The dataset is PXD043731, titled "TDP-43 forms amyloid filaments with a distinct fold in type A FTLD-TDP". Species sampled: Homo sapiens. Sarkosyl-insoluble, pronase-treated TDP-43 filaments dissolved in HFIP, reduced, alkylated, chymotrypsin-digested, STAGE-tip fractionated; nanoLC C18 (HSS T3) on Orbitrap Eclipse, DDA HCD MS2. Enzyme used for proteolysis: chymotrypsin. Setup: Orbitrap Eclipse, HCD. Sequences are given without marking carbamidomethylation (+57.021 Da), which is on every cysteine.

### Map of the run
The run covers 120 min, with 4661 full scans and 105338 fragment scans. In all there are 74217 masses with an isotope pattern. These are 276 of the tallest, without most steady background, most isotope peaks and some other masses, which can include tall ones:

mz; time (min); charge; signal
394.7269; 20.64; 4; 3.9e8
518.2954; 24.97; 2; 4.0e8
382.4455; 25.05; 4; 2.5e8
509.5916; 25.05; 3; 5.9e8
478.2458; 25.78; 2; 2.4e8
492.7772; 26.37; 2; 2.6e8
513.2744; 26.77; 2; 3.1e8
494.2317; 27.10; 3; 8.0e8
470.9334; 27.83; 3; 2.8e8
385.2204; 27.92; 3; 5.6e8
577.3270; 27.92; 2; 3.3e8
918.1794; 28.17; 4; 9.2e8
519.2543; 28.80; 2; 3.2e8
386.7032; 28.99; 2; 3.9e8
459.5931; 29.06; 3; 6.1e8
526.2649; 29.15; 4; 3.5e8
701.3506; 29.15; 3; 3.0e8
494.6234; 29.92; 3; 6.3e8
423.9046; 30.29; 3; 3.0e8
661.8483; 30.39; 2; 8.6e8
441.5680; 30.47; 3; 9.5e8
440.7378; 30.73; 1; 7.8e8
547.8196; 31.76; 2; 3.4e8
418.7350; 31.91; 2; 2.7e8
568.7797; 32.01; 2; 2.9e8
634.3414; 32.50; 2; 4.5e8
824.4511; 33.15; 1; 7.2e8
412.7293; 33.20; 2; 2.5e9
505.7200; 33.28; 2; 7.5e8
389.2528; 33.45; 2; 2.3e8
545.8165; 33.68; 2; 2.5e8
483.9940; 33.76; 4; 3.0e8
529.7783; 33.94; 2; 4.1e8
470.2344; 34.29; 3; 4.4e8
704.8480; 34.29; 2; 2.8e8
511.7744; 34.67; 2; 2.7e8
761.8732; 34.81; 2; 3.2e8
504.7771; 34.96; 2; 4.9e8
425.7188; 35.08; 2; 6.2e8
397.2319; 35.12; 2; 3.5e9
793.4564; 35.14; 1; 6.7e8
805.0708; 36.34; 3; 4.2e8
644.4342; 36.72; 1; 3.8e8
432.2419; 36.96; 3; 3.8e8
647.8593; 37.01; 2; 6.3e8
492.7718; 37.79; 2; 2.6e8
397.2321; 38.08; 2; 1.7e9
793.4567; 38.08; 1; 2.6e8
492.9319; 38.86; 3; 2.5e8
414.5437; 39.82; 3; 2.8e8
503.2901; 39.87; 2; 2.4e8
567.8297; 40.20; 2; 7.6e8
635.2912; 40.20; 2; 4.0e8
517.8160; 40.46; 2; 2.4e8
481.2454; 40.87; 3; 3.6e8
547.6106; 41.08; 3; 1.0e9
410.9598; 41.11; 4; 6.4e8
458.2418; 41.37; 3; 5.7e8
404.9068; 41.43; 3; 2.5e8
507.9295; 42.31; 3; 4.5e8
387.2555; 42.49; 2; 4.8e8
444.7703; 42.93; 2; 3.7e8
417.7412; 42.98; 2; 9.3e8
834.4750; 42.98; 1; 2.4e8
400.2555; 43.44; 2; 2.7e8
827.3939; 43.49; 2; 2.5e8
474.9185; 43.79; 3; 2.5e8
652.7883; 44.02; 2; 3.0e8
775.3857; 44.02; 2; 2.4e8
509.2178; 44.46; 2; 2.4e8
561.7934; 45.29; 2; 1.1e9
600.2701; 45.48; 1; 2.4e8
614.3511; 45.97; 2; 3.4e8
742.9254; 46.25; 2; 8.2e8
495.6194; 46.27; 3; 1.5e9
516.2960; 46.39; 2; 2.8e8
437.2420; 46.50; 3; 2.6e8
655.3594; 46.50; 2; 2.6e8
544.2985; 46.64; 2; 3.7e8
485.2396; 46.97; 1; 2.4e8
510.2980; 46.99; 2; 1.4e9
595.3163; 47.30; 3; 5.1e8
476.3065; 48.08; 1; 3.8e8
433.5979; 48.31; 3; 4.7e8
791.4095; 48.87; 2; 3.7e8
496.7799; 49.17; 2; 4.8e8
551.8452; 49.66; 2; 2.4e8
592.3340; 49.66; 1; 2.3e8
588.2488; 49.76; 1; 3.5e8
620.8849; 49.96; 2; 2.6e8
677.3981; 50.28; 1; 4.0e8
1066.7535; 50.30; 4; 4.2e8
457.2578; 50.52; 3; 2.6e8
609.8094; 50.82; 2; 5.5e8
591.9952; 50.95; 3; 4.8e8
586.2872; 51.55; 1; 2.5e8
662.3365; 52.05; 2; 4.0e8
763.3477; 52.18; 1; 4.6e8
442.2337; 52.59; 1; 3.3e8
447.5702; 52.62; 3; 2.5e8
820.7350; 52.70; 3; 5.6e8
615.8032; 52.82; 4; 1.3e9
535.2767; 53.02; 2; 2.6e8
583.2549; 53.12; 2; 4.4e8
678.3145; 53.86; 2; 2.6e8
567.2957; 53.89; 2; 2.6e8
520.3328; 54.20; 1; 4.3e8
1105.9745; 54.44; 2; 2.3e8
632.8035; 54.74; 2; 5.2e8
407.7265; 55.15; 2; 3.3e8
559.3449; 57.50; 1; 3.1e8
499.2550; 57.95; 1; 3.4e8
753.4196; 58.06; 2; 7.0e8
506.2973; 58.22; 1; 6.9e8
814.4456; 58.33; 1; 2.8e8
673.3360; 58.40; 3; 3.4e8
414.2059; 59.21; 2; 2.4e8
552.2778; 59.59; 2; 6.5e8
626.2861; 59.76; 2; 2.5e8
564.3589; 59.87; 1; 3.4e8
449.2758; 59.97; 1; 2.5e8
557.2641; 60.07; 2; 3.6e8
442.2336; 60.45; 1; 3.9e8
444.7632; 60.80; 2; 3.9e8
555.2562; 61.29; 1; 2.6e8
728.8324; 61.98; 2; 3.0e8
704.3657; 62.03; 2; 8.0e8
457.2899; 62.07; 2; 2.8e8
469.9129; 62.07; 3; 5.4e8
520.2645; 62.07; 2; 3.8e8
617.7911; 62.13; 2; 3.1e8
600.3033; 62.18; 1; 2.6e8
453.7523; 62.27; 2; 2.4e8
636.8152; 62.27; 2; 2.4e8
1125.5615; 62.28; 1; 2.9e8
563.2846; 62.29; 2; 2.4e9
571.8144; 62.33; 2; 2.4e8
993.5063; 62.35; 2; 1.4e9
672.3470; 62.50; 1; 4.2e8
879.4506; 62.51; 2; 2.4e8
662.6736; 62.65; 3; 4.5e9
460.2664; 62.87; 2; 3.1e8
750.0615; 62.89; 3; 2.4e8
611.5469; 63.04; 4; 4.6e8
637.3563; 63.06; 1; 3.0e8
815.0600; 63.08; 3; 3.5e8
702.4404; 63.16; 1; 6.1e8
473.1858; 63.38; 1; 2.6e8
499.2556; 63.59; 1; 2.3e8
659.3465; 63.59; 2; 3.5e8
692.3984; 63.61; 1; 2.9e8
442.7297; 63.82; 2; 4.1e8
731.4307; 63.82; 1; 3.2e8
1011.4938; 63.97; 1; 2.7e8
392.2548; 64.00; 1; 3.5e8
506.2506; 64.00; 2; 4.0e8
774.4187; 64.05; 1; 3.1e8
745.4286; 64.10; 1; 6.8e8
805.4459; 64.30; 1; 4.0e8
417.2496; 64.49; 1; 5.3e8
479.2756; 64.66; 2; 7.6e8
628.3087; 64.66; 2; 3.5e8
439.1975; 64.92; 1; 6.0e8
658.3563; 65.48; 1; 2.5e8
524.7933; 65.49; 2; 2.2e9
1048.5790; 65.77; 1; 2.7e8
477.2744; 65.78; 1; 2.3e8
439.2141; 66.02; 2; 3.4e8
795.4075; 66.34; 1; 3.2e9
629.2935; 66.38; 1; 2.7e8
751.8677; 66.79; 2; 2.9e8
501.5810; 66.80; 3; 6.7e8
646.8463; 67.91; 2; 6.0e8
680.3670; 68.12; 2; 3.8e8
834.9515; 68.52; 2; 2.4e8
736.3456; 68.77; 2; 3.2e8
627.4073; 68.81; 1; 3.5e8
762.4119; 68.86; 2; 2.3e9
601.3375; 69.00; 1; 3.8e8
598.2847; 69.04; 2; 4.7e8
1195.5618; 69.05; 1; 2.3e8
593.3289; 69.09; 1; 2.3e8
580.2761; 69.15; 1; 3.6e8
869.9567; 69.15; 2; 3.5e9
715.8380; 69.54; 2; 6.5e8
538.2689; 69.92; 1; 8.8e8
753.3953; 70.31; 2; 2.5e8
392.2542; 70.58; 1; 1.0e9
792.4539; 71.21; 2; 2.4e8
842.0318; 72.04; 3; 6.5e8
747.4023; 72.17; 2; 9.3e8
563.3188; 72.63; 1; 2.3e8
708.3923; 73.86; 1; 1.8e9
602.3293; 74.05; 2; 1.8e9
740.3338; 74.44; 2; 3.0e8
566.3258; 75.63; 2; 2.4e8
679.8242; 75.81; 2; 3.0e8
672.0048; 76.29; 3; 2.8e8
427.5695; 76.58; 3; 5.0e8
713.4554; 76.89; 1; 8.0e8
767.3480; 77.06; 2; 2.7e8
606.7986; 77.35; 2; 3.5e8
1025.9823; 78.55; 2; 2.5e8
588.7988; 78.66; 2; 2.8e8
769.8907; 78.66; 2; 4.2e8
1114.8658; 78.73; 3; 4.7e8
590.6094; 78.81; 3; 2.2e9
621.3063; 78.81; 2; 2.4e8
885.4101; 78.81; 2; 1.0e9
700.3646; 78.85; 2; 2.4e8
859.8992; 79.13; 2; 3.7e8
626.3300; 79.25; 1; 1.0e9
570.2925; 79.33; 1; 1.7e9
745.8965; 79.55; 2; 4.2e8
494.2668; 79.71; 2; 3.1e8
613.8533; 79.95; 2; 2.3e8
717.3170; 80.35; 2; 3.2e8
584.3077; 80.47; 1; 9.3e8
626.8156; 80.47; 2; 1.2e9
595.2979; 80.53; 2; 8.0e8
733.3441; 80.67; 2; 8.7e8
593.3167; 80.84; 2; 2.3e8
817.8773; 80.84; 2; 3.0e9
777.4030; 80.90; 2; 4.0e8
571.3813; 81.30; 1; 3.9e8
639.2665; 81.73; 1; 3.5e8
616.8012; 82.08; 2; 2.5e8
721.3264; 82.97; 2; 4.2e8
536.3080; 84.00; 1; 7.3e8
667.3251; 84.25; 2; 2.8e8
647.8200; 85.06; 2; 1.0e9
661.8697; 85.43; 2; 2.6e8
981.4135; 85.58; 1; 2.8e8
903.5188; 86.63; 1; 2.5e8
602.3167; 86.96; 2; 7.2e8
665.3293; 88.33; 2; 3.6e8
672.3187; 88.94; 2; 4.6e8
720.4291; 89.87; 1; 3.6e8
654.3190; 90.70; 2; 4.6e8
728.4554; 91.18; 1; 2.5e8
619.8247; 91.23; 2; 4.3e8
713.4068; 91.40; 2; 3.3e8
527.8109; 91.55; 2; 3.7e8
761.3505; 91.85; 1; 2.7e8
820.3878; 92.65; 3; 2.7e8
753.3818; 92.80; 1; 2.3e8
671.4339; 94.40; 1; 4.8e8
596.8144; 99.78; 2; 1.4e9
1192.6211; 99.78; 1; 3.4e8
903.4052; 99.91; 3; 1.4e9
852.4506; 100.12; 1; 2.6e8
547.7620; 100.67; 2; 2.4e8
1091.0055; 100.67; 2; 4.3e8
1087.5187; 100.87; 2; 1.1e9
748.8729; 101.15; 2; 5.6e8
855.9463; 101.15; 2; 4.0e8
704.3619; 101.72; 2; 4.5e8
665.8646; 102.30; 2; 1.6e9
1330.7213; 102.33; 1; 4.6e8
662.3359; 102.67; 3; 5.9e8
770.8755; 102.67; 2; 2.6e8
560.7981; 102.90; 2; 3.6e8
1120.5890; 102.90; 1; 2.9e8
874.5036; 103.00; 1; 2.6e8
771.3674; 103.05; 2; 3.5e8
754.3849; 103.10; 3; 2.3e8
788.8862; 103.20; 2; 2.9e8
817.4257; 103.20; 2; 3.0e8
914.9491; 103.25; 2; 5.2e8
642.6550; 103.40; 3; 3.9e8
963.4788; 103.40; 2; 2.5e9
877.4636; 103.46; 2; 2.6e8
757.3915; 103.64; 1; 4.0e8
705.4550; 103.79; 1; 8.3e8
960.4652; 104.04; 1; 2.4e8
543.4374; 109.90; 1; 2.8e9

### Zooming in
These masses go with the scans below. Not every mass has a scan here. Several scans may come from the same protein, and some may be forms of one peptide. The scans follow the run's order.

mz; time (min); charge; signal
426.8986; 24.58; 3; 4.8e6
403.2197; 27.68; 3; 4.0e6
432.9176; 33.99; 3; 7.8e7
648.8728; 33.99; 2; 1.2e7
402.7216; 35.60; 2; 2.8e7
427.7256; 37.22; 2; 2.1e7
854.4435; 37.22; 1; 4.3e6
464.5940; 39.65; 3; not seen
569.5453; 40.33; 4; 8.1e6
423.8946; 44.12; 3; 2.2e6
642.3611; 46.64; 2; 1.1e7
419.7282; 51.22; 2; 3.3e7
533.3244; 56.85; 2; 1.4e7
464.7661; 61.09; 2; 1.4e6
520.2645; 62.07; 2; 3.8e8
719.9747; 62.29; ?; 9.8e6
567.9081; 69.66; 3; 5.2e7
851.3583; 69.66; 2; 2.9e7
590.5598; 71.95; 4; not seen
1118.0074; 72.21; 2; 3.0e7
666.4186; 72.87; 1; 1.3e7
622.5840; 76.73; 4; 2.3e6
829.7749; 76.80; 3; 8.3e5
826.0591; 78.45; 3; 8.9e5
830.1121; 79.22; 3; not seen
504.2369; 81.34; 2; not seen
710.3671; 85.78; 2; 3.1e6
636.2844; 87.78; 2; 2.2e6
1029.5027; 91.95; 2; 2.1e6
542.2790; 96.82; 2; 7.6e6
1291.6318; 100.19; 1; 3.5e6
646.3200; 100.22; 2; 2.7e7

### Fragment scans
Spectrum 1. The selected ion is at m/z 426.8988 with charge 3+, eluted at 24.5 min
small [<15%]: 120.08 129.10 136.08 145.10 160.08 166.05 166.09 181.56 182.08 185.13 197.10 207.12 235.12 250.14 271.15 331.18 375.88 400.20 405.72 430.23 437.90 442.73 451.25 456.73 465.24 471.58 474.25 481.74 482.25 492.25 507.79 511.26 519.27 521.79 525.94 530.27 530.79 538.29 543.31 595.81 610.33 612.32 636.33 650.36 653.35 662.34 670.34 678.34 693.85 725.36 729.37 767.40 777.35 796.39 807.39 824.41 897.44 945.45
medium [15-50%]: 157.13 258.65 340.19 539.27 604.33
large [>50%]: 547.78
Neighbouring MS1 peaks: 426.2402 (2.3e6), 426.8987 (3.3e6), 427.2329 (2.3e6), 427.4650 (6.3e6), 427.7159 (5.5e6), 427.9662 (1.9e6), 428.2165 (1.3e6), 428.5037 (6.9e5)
Best candidate: ALGGRGPGGRPHF
Est. probability: 0.99
Fragment assignments: 120.08: immonium F | 157.13: a2 | 166.09: y1 | 185.13: b2 | 271.15: int(GGR) | 400.20: y3 | 482.25: y9-NH3++ | 519.27: y10++ | 538.29: y4-H2O | 539.27: y4-NH3 | 547.78: y11++ | 595.81: y12-NH3++ | 604.33: y12++ | 670.34: y6 | 767.40: y7 | 807.39: y8-NH3 | 824.41: y8

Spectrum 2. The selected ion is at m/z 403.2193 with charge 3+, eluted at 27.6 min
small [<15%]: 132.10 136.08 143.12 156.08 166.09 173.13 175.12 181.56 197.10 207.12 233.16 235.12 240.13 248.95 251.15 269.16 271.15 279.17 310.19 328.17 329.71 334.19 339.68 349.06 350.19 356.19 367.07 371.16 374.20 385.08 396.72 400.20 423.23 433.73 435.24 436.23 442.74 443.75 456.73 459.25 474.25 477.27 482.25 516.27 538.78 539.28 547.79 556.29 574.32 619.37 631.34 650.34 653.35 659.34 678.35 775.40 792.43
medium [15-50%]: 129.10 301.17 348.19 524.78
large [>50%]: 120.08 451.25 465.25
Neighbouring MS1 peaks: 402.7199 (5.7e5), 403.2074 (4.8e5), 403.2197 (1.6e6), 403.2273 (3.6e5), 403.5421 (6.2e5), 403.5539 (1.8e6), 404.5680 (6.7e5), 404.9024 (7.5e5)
Best candidate: GGRGPGGRPHFL
Est. probability: 0.99
Fragment assignments: 120.08: immonium F | 132.10: y1 | 156.08: b4-NH3++ | 207.12: int(PH-CO) | 235.12: int(PH) | 271.15: b3 | 279.17: y2 | 328.17: b4 | 339.68: b8-NH3++ | 348.19: b8++ | 396.72: b9++ | 456.73: b10-NH3++ | 465.25: b10++ | 482.25: b6 | 538.78: b11++ | 539.28: b7 | 678.35: b8-NH3 | 775.40: b9-NH3 | 792.43: b9

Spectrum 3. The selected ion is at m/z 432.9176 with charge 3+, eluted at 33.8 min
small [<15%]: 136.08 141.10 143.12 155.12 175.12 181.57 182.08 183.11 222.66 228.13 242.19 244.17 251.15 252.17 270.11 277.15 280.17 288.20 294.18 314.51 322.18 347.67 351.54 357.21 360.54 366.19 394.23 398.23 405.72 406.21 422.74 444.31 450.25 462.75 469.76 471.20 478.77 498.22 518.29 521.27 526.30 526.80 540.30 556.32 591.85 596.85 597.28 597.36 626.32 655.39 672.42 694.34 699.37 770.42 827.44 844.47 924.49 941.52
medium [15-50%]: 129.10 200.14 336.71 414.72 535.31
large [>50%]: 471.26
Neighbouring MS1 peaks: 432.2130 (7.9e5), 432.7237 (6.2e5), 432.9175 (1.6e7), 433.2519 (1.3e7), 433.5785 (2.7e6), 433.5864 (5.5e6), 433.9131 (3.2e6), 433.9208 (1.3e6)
Best candidate: NLKPGDVERRL
Est. probability: 0.99
Fragment assignments: 200.14: a2 | 222.66: y3++ | 228.13: b2 | 242.19: int(LK) | 270.11: int(PGD) | 288.20: y2 | 314.51: y8+++ | 336.71: y5++ | 357.21: y9+++ | 394.23: y6++ | 422.74: y7++ | 444.31: y3 | 462.75: y8-NH3++ | 471.26: y8++ | 498.22: int(PGDVE) | 526.30: y9-H2O++ | 526.80: y9-NH3++ | 535.31: y9++ | 556.32: y4-NH3 | 591.85: y10++ | 655.39: y5-NH3 | 672.42: y5 | 770.42: y6-NH3 | 827.44: y7-NH3 | 844.47: y7 | 924.49: y8-NH3 | 941.52: y8

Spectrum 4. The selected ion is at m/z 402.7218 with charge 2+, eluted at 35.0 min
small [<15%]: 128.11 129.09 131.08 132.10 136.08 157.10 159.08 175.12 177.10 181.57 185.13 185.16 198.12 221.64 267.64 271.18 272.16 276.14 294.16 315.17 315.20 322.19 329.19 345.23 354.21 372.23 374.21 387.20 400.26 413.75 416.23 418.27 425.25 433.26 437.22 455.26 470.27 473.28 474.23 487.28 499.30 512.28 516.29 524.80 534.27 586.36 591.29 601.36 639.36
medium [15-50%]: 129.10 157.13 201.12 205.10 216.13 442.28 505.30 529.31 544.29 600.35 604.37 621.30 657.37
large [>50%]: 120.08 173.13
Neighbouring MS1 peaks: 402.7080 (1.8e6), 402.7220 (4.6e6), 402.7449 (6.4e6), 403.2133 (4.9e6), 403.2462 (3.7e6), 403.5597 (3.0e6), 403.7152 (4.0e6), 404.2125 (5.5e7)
Best candidate: FGASPGRL
Est. probability: 0.99
Fragment assignments: 120.08: immonium F | 132.10: y1 | 177.10: a2 | 205.10: b2 | 221.64: y4++ | 271.18: y2-NH3 | 276.14: b3 | 329.19: y7++ | 345.23: y3 | 425.25: y4-NH3 | 442.28: y4 | 512.28: y5-NH3 | 529.31: y5 | 600.35: y6 | 639.36: y7-H2O | 657.37: y7

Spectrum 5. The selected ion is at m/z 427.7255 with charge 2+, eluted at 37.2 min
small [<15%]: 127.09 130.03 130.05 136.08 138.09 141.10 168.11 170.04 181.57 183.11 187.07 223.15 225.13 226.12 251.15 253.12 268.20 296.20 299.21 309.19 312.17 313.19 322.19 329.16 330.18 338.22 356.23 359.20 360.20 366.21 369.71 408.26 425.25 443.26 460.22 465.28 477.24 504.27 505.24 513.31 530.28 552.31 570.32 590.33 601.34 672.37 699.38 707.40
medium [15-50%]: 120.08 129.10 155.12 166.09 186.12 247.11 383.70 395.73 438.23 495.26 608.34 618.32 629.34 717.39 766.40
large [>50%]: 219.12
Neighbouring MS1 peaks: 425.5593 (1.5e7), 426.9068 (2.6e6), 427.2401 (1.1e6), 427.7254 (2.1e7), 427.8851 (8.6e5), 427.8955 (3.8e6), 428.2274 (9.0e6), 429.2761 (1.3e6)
Best candidate: M(ox)VLGKGSF
Est. probability: 0.99
Fragment assignments: 120.08: immonium F | 166.09: y1 | 183.11: b2-CH4SO | 219.12: a2 | 247.11: b2 | 253.12: y2 | 296.20: b3-CH4SO | 299.21: int(LGK) | 330.18: int(GKGS) | 356.23: int(LGKG) | 360.20: b3 | 395.73: prec-CH4SO++ | 438.23: y4 | 477.24: y5-H2O | 495.26: y5 | 590.33: y6-H2O | 608.34: y6 | 707.40: y7

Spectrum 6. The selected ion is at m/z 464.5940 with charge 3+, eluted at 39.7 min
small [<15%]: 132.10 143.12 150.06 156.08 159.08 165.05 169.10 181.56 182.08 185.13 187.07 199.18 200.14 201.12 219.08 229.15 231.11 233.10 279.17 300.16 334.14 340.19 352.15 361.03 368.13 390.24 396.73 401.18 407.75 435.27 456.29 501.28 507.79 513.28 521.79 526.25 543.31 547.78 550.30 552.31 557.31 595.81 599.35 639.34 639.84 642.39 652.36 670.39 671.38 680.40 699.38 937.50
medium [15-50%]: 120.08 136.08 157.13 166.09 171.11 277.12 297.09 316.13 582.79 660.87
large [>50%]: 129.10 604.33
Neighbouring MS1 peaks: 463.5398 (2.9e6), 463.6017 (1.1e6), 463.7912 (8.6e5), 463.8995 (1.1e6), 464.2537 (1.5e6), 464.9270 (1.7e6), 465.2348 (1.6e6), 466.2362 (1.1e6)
Compared with scan 1, this peptide measures about 113.09 Da heavier. Recurring here: that scan's b2. Moved by the same mass, divided by the ion's charge: scan 1's y1 to 279.17 (y2 here), y3 to 513.28 (y4 here), y8 to 937.50 (y9 here), y11++ to 604.33 (y12++ here), y12++ to 660.87 (y13++ here).
Best candidate: ALGGRGPGGRPHFL
Est. probability: 0.90
Fragment assignments: 120.08: immonium F | 132.10: y1 | 157.13: a2 | 185.13: b2 | 279.17: y2 | 513.28: y4 | 557.31: b12++ | 595.81: y12-NH3++ | 604.33: y12++ | 652.36: y5-NH3 | 660.87: y13++ | 937.50: y9

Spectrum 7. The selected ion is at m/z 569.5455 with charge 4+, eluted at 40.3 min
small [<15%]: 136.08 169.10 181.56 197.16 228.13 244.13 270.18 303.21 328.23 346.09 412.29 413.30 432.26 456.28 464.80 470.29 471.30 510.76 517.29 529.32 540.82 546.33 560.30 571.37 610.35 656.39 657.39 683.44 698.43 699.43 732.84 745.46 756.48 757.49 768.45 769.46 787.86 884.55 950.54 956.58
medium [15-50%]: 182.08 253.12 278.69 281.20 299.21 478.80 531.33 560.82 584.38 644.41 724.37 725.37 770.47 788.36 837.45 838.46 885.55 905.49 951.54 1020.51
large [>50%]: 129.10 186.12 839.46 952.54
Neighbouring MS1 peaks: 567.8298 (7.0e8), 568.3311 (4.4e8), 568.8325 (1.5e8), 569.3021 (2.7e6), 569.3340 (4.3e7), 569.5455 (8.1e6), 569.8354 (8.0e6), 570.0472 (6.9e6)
Best candidate: KKDVIVQDDDVDCTLVEKR
Est. probability: 0.99
Fragment assignments: 129.10: b2++ | 303.21: y2 | 346.09: int(DDD) | 432.26: y3 | 456.28: int(KDVI) | 471.30: b4 | 510.76: y8++ | 531.33: y4 | 584.38: b5 | 644.41: y5 | 683.44: b6 | 732.84: y12++ | 745.46: y6 | 787.86: y13-H2O++ | 788.36: y13-NH3++ | 905.49: y7 | 1020.51: y8

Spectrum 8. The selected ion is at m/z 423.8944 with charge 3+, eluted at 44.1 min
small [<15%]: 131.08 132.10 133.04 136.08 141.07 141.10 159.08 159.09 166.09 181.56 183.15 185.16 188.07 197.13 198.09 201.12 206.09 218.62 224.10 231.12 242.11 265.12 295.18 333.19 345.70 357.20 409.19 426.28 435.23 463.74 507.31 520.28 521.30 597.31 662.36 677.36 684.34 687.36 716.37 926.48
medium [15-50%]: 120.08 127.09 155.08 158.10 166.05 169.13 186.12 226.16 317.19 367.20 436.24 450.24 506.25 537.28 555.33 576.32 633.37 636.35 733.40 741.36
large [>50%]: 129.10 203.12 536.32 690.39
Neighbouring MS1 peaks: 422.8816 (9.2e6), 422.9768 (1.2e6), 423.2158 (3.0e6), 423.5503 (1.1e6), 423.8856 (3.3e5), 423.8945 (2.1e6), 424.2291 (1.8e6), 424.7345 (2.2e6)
Best candidate: MVLGKGSFGKVM(ox)
Est. probability: 0.99
Fragment assignments: 120.08: immonium F | 166.05: y1 | 201.12: y2-CH4SO | 203.12: a2 | 231.12: b2 | 265.12: y2 | 435.23: y8++ | 450.24: y4 | 463.74: y9++ | 597.31: y5 | 677.36: y7-CH4SO | 684.34: y6 | 741.36: y7 | 926.48: y9

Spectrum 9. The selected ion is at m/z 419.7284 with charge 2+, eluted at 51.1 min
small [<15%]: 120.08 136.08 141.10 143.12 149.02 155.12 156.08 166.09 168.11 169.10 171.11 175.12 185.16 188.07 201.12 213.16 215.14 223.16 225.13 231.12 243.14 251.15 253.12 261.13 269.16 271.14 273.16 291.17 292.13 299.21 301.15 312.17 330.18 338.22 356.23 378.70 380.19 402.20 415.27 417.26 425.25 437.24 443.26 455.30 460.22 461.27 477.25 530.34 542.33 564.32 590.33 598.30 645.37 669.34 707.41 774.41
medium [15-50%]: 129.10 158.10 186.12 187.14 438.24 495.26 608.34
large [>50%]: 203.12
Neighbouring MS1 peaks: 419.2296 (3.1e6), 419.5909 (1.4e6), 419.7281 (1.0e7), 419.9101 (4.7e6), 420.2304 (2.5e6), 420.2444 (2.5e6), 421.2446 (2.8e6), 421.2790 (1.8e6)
Against scan 5, this peptide measures about 15.99 Da lighter. The peaks in common include scan 5's y1, y2, y4, y5, y6 and y7. Shifted by that mass: scan 5's b2 to 231.12.
Best candidate: MVLGKGSF
Est. probability: 0.99
Fragment assignments: 120.08: immonium F | 143.12: int(LG-CO) | 166.09: y1 | 171.11: int(LG) | 185.16: int(VL-CO) | 186.12: int(GK) | 203.12: a2 | 213.16: int(VL) | 231.12: b2 | 243.14: int(GKG) | 253.12: y2 | 273.16: int(KGS) | 292.13: y3-H2O | 299.21: int(LGK) | 330.18: int(GKGS) | 356.23: int(LGKG) | 438.24: y4 | 477.25: y5-H2O | 495.26: y5 | 590.33: y6-H2O | 608.34: y6 | 707.41: y7

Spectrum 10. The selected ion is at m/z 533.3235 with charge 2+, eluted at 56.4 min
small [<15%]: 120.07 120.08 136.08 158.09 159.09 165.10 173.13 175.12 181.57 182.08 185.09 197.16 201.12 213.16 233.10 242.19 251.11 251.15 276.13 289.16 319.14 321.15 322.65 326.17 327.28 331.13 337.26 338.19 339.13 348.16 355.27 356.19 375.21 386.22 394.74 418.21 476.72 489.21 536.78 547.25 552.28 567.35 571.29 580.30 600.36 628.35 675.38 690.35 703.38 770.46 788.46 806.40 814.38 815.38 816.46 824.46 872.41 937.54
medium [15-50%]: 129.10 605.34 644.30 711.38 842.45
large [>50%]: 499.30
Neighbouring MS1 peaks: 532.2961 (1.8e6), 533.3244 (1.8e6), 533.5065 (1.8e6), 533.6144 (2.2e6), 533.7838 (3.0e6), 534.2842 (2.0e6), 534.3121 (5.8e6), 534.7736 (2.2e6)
Best candidate: KLIPDPRNL
Est. probability: 0.99
Fragment assignments: 242.19: b2 | 326.17: int(IPD) | 327.28: a3 | 337.26: b3-H2O | 355.27: b3 | 356.19: y6++ | 499.30: y4 | 567.35: b5 | 711.38: y6 | 824.46: y7 | 937.54: y8

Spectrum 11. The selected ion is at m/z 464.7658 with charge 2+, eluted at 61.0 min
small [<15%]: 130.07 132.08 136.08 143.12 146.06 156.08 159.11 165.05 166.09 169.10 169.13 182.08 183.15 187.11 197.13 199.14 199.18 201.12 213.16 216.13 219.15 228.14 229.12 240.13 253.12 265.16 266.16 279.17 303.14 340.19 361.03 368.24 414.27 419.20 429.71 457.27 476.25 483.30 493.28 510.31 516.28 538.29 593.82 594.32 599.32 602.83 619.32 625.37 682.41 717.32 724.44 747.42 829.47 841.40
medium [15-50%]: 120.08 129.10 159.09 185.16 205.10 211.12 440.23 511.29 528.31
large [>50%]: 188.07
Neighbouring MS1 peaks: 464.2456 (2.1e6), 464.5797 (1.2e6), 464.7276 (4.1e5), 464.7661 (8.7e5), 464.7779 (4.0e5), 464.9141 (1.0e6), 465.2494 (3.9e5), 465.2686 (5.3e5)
Best candidate: KATLNPVW
Est. probability: 0.99
Fragment assignments: 159.09: immonium W | 205.10: y1 | 414.27: b4 | 510.31: b5-H2O | 511.29: b5-NH3 | 528.31: b5 | 625.37: b6 | 724.44: b7

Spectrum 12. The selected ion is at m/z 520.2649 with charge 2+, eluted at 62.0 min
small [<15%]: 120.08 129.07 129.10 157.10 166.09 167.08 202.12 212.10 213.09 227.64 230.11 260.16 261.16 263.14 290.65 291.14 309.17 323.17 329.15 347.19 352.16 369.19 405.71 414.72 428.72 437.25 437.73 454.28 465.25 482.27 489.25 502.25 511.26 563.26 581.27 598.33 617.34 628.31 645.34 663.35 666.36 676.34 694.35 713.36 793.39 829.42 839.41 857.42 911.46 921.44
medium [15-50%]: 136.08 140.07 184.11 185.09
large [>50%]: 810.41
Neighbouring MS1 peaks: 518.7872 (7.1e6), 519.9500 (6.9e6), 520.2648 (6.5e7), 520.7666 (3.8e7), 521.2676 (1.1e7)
Best candidate: QTPDRLYF
Est. probability: 0.99
Fragment assignments: 120.08: immonium F | 136.08: immonium Y | 166.09: y1 | 202.12: a2 | 212.10: b2-H2O | 213.09: b2-NH3 | 230.11: b2 | 290.65: b5-H2O++ | 291.14: b5-NH3++ | 329.15: y2 | 347.19: b6-H2O++ | 369.19: int(PDR) | 405.71: y6++ | 428.72: b7-H2O++ | 437.73: b7++ | 482.27: int(PDRL) | 511.26: prec-H2O++ | 581.27: b5-NH3 | 598.33: y4 | 645.34: int(PDRLY) | 694.35: b6-NH3 | 713.36: y5 | 793.39: y6-NH3 | 810.41: y6 | 857.42: b7-NH3 | 911.46: y7

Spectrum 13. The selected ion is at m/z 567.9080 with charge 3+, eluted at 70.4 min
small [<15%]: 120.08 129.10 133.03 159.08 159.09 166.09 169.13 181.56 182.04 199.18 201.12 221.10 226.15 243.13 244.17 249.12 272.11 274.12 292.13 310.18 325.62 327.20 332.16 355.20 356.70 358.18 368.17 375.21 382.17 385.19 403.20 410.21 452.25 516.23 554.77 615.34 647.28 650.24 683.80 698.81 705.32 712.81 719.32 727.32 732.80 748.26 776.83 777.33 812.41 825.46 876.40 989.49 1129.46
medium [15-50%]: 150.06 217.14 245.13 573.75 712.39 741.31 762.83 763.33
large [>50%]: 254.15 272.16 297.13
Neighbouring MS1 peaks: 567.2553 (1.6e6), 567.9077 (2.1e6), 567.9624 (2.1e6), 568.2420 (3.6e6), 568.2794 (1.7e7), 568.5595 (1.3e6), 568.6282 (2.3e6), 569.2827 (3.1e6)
Best candidate: DWDRTSRNDFMGAM
Est. probability: 0.90
Fragment assignments: 120.08: immonium F | 150.06: y1 | 159.09: immonium W | 221.10: y2 | 274.12: a2 | 516.23: b8++ | 573.75: b9++ | 647.28: b10++ | 712.81: b11++ | 732.80: b12-NH3++ | 741.31: b12++ | 776.83: b13++ | 777.33: b13++ M+1

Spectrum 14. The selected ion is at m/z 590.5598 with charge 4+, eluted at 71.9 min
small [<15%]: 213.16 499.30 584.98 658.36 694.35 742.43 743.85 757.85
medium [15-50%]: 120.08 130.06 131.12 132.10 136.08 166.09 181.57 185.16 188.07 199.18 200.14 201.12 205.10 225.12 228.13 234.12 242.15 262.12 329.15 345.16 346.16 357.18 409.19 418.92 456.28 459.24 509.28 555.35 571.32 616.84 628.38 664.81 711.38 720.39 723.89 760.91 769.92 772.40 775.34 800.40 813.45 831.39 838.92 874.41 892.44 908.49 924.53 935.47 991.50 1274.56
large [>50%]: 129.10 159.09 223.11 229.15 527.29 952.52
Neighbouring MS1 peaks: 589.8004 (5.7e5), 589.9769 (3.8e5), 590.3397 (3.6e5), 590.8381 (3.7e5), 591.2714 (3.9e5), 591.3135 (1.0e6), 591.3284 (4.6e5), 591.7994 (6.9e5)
Best candidate: KDVIVQDDDVDCTLVEKRVL
Est. probability: 0.90
Fragment assignments: 132.10: y1 | 213.16: y2-H2O | 456.28: b4 | 555.35: b5 | 616.84: y10++ | 723.89: y12++ | 772.40: y13-H2O++ | 838.92: y14++

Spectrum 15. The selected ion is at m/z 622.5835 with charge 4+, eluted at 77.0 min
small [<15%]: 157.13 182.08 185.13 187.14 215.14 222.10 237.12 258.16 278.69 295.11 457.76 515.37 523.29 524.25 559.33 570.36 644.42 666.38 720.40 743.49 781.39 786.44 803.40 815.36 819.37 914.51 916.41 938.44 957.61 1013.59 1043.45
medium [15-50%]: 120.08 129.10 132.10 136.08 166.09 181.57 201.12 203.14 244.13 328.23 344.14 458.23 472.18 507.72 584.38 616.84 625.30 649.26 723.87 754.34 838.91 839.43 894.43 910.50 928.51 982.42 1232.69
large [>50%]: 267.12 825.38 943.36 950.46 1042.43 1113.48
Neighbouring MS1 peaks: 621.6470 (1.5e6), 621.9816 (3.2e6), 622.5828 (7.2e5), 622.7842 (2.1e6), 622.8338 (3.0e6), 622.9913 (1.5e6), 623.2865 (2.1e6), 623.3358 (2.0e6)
Against scan 14, this peptide measures about 128.09 Da heavier. Recurring here: scan 14's y1, y10++, y12++ and y14++. Moved by the same mass: that scan's b4 to 584.38 (b5 here).
Best candidate: KKDVIVQDDDVDCTLVEKRVL
Est. probability: 0.99
Fragment assignments: 129.10: b2++ | 132.10: y1 | 515.37: y4 | 559.33: y9++ | 584.38: b5 | 616.84: y10++ | 644.42: y5 | 666.38: y11++ | 723.87: y12++ | 781.39: y13++ | 838.91: y14++ | 894.43: y15-NH3++ | 957.61: y8 | 1232.69: y10
Probable second peptide in the scan: ALKQSLEASLAETEGRY, 3+, precursor 622.66. Ions: 182.08: y1 | 185.13: b2 | 524.25: y4 | 625.30: y5 | 754.34: y6 | 825.38: y7 | 928.51: b9

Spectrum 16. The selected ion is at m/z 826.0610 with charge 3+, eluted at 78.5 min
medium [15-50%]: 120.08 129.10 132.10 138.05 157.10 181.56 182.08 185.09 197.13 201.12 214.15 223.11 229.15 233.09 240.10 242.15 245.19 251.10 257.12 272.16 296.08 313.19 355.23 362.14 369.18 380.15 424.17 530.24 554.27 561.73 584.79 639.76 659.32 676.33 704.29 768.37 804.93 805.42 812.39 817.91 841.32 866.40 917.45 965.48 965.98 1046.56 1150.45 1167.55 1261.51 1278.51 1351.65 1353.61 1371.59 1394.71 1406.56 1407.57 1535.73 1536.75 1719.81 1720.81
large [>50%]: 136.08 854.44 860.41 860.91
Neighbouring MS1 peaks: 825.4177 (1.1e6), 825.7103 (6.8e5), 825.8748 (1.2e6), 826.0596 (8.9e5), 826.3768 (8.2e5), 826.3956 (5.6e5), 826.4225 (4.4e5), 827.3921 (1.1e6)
Best candidate: MGPSSSPIPSPSPSPTDPKRCFF
Est. probability: 0.90
Fragment assignments: 120.08: immonium F | 369.18: int(PSPS) | 676.33: y11++ | 768.37: y13++ | 854.44: y6 | 860.41: y15++ | 860.91: y15++ M+1 | 965.48: y17++ | 965.98: y17++ M+1 | 1167.55: y9 | 1351.65: y11 | 1535.73: y13 | 1719.81: b18 | 1720.81: b18 M+1

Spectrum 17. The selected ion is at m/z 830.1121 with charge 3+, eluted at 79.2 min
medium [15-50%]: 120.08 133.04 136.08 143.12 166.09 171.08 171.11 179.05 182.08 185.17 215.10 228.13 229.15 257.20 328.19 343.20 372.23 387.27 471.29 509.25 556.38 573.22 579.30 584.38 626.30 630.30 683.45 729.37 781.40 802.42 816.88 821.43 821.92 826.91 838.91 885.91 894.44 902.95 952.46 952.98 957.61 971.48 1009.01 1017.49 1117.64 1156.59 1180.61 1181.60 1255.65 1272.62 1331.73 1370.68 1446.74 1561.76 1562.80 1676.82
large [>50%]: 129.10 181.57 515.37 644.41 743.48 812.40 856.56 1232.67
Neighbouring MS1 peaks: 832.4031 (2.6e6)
Best candidate: KKDVIVQDDDVDCTLVEKRVL via the M+1 peak
Est. probability: 0.99
Fragment assignments: 129.10: b2++ | 133.04: immonium C(cam) | 215.10: int(DV) | 228.13: int(VQ) | 257.20: b2 | 328.19: int(DVI) | 372.23: b3 | 387.27: y3 | 471.29: b4 | 515.37: y4 | 556.38: a5 | 584.38: b5 | 644.41: y5 | 683.45: b6 | 743.48: y6 | 781.40: y13++ | 838.91: y14++ | 856.56: y7 | 894.44: y15-NH3++ | 902.95: y15++ | 952.46: y16++ | 957.61: y8 | 1009.01: y17++ | 1117.64: y9 | 1156.59: b10 | 1232.67: y10 | 1255.65: b11 | 1331.73: y11 | 1370.68: b12 | 1676.82: y14

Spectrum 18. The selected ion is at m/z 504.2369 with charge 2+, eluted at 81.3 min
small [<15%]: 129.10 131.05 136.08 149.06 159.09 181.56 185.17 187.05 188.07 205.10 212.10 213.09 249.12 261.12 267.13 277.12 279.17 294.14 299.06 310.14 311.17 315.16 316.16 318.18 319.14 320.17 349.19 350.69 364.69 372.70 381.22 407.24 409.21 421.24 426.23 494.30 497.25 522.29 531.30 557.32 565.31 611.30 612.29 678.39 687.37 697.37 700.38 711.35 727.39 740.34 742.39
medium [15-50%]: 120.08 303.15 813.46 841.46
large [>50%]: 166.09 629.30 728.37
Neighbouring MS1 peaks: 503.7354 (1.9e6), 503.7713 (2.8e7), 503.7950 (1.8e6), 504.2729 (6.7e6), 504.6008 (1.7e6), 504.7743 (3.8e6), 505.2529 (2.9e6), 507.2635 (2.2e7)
Best candidate: NPVWNETF via the M+1 peak
Est. probability: 0.99
Fragment assignments: 120.08: immonium F | 159.09: immonium W | 166.09: y1 | 212.10: b2 | 249.12: y2-H2O | 267.13: y2 | 294.14: b3-NH3 | 311.17: b3 | 497.25: b4 | 611.30: b5 | 740.34: b6

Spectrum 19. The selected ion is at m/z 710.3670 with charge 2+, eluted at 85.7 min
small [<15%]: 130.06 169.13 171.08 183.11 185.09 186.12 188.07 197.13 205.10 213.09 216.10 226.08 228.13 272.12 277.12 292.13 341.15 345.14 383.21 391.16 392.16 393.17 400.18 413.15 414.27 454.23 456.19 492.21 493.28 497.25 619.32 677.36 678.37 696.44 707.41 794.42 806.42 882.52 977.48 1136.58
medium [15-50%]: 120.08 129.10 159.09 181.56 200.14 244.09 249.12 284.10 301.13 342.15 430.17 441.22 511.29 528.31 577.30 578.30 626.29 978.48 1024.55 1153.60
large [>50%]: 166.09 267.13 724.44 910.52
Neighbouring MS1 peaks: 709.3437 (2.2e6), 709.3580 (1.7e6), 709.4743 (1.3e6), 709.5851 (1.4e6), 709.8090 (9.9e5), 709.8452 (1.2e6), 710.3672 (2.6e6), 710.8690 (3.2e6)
Relative to scan 11, this peptide measures about 491.20 Da heavier. Recurring here: scan 11's b4, b5 and b7.
Best candidate: KATLNPVWNETF
Est. probability: 0.99
Fragment assignments: 120.08: immonium F | 159.09: immonium W | 166.09: y1 | 169.13: int(PV-CO) | 183.11: b2-NH3 | 197.13: int(PV) | 200.14: b2 | 216.10: int(NE-CO) | 226.08: int(NE-H2O) | 228.13: int(LN) | 244.09: int(NE) | 249.12: y2-H2O | 267.13: y2 | 301.13: int(WN) | 345.14: int(NET) | 383.21: int(PVW) | 414.27: b4 | 430.17: int(WNE) | 492.21: y4-H2O | 497.25: int(NPVW) | 511.29: b5-NH3 | 528.31: b5 | 577.30: b10++ | 626.29: int(PVWNE) | 696.44: a7 | 707.41: b7-NH3 | 724.44: b7 | 882.52: a8 | 910.52: b8 | 1024.55: b9 | 1136.58: b10-NH3 | 1153.60: b10

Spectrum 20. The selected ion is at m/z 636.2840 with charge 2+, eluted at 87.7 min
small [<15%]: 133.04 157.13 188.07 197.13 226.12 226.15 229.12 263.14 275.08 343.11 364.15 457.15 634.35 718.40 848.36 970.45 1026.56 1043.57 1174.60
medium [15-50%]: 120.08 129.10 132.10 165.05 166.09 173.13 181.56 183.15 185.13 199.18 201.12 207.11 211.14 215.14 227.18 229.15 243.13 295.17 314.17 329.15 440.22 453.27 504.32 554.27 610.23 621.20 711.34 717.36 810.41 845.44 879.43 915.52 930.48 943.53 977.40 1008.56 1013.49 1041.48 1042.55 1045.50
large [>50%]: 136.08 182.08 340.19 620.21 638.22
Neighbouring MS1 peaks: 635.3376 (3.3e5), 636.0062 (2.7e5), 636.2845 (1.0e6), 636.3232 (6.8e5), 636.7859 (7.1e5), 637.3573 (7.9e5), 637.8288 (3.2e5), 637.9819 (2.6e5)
Best candidate: EACNYPLELY
Est. probability: 0.90
Fragment assignments: 133.04: immonium C(cam) | 136.08: immonium Y | 182.08: y1 | 295.17: y2 | 340.19: int(PLE) | 343.11: b3-H2O | 453.27: int(PLEL) | 457.15: b4-H2O | 610.23: a5 | 620.21: b5-H2O | 634.35: y5 | 638.22: b5 | 848.36: b7 | 977.40: b8

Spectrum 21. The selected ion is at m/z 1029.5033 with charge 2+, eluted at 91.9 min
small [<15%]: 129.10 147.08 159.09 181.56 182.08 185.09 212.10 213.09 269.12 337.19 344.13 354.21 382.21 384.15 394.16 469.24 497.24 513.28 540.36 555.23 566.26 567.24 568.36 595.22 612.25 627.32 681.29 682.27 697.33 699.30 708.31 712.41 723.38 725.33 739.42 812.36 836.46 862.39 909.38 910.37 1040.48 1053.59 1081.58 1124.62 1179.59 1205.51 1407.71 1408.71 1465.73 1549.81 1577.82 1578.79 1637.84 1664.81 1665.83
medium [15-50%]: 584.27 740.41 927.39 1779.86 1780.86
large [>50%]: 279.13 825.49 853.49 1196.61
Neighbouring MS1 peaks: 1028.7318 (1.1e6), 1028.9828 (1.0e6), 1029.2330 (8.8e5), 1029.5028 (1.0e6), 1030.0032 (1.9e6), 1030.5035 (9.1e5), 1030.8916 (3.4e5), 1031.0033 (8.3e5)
Best candidate: VGEARNLIPMDPNGLSDPY
Est. probability: 0.99
Fragment assignments: 129.10: a2 | 182.08: y1 | 185.09: int(DP-CO) | 212.10: int(PN) | 213.09: int(DP) | 269.12: int(PNG) | 279.13: y2 | 344.13: int(PMD) | 382.21: int(PNGL) | 384.15: int(DPNG) | 394.16: y3 | 469.24: int(PNGLS) | 513.28: b5 | 555.23: int(PMDPN) | 584.27: int(PNGLSD) | 612.25: int(PMDPNG) | 627.32: b6 | 712.41: a7 | 723.38: b7-NH3 | 740.41: b7 | 825.49: a8 | 836.46: b8-NH3 | 853.49: b8 | 862.39: y8 | 1053.59: a10 | 1081.58: b10 | 1179.59: b11-NH3 | 1196.61: b11 | 1205.51: y11 | 1407.71: b13 | 1408.71: b13 M+1 | 1549.81: a15 | 1577.82: b15 | 1779.86: b17 | 1780.86: b17 M+1

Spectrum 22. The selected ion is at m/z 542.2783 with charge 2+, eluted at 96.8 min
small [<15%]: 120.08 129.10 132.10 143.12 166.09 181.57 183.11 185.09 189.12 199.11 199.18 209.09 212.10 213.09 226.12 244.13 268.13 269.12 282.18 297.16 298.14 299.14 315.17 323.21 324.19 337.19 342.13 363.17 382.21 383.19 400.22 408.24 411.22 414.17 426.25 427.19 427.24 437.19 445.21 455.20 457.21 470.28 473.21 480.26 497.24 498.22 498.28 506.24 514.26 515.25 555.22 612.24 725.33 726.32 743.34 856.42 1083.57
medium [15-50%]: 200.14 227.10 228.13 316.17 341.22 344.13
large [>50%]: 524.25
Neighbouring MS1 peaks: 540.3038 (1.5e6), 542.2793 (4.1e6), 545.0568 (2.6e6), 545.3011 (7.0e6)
Best candidate: NLIPMDPNGL
Est. probability: 0.99
Fragment assignments: 132.10: y1 | 189.12: y2 | 200.14: a2 | 228.13: b2 | 269.12: int(PNG) | 323.21: b3-H2O | 324.19: b3-NH3 | 341.22: b3 | 344.13: int(PMD) | 382.21: y4-H2O | 383.19: y4-NH3 | 400.22: y4 | 457.21: int(IPMD) | 497.24: y5-H2O | 498.22: y5-NH3 | 515.25: y5 | 555.22: int(PMDPN) | 612.24: int(PMDPNG) | 725.33: y7-H2O | 726.32: y7-NH3 | 743.34: y7 | 856.42: y8

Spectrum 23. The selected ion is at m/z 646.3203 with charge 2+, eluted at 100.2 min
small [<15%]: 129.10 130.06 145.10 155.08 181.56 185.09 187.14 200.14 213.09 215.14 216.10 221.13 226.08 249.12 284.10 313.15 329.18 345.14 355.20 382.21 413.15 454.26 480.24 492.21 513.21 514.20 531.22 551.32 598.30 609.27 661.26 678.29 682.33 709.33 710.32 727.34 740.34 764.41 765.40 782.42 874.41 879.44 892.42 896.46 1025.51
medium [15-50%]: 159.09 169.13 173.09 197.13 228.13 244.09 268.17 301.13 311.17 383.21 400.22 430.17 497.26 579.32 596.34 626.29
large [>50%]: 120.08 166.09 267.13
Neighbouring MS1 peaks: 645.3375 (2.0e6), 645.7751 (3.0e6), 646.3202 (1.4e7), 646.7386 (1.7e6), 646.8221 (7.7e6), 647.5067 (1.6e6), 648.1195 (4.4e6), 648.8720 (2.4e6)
Against scan 19, the neutral mass is about 128.09 Da lighter. Shared peaks include that scan's y1 and y2. Moved by the same mass: scan 19's b5 to 400.22 (b4 here), b7 to 596.34 (b6 here), b8 to 782.42 (b7 here), b9 to 896.46 (b8 here), b10 to 1025.51 (b9 here).
Best candidate: ATLNPVWNETF
Est. probability: 0.99
Fragment assignments: 120.08: immonium F | 145.10: a2 | 155.08: b2-H2O | 159.09: immonium W | 166.09: y1 | 169.13: int(PV-CO) | 173.09: b2 | 187.14: int(TL-CO) | 197.13: int(PV) | 200.14: int(LN-CO) | 215.14: int(TL) | 216.10: int(NE-CO) | 226.08: int(NE-H2O) | 228.13: int(LN) | 244.09: int(NE) | 249.12: y2-H2O | 267.13: y2 | 268.17: b3-H2O | 301.13: int(WN) | 311.17: int(NPV) | 329.18: int(TLN) | 345.14: int(NET) | 382.21: b4-H2O | 383.21: int(PVW) | 400.22: b4 | 430.17: int(WNE) | 480.24: b5-NH3 | 492.21: y4-H2O | 531.22: int(WNET) | 579.32: b6-NH3 | 596.34: b6 | 626.29: int(PVWNE) | 678.29: y5-H2O | 727.34: int(PVWNET) | 764.41: b7-H2O | 765.40: b7-NH3 | 782.42: b7 | 874.41: y7-H2O | 879.44: b8-NH3 | 892.42: y7 | 896.46: b8 | 1025.51: b9

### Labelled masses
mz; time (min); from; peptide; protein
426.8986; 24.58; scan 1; ALGGRGPGGRPHF; PRKCG
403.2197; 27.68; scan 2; GGRGPGGRPHFL; PRKCG
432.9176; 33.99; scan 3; NLKPGDVERRL; PRKCG
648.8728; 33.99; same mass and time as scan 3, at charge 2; NLKPGDVERRL; PRKCG
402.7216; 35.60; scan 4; FGASPGRL; PRKCG
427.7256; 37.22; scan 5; M(ox)VLGKGSF; PRKCG (or a close relative)
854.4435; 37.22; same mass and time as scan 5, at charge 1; M(ox)VLGKGSF; PRKCG (or a close relative)
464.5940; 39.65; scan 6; ALGGRGPGGRPHFL; PRKCG
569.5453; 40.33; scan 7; KKDVIVQDDDVDCTLVEKR; PRKCG
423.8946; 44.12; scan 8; MVLGKGSFGKVM(ox); PRKCG (or a close relative)
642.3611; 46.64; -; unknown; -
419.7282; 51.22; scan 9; MVLGKGSF; PRKCG (or a close relative)
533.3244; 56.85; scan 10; KLIPDPRNL; PRKCG
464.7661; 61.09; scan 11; KATLNPVW; PRKCG
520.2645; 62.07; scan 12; QTPDRLYF; PRKCG
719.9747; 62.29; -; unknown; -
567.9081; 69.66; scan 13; DWDRTSRNDFMGAM; PRKCG
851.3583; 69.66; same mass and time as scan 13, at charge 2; DWDRTSRNDFMGAM; PRKCG
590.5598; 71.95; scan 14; KDVIVQDDDVDCTLVEKRVL; PRKCG
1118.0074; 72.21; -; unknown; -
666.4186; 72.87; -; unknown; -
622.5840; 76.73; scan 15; KKDVIVQDDDVDCTLVEKRVL; PRKCG
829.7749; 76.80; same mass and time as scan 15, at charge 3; KKDVIVQDDDVDCTLVEKRVL; PRKCG
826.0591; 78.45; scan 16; MGPSSSPIPSPSPSPTDPKRCFF; PRKCG
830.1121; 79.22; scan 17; KKDVIVQDDDVDCTLVEKRVL via the M+1 peak; PRKCG
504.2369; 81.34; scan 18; NPVWNETF via the M+1 peak; PRKCG (or a close relative)
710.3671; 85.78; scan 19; KATLNPVWNETF; PRKCG
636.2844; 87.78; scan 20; EACNYPLELY; PRKCG
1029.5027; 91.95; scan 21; VGEARNLIPMDPNGLSDPY; PRKCG
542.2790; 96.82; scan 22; NLIPMDPNGL; PRKCG (or a close relative)
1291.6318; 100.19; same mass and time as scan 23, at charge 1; ATLNPVWNETF; PRKCG
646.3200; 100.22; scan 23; ATLNPVWNETF; PRKCG

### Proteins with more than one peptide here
- Scans 1, 2, 3, 4, 5, 6, 7, 8, 9, 10, 11, 12, 13, 14, 15, 16, 17, 18, 19, 20, 21, 22 and 23: 21 peptides of Protein kinase C gamma type (PRKCG, P05129). These scans cover residues 177-195, 199-207, 216-227, 230-240, 246-259, 303-312, 317-346, 355-366, 383-417 and 425-432 of its 697 residues. 4 of the peptides could also come from a close relative.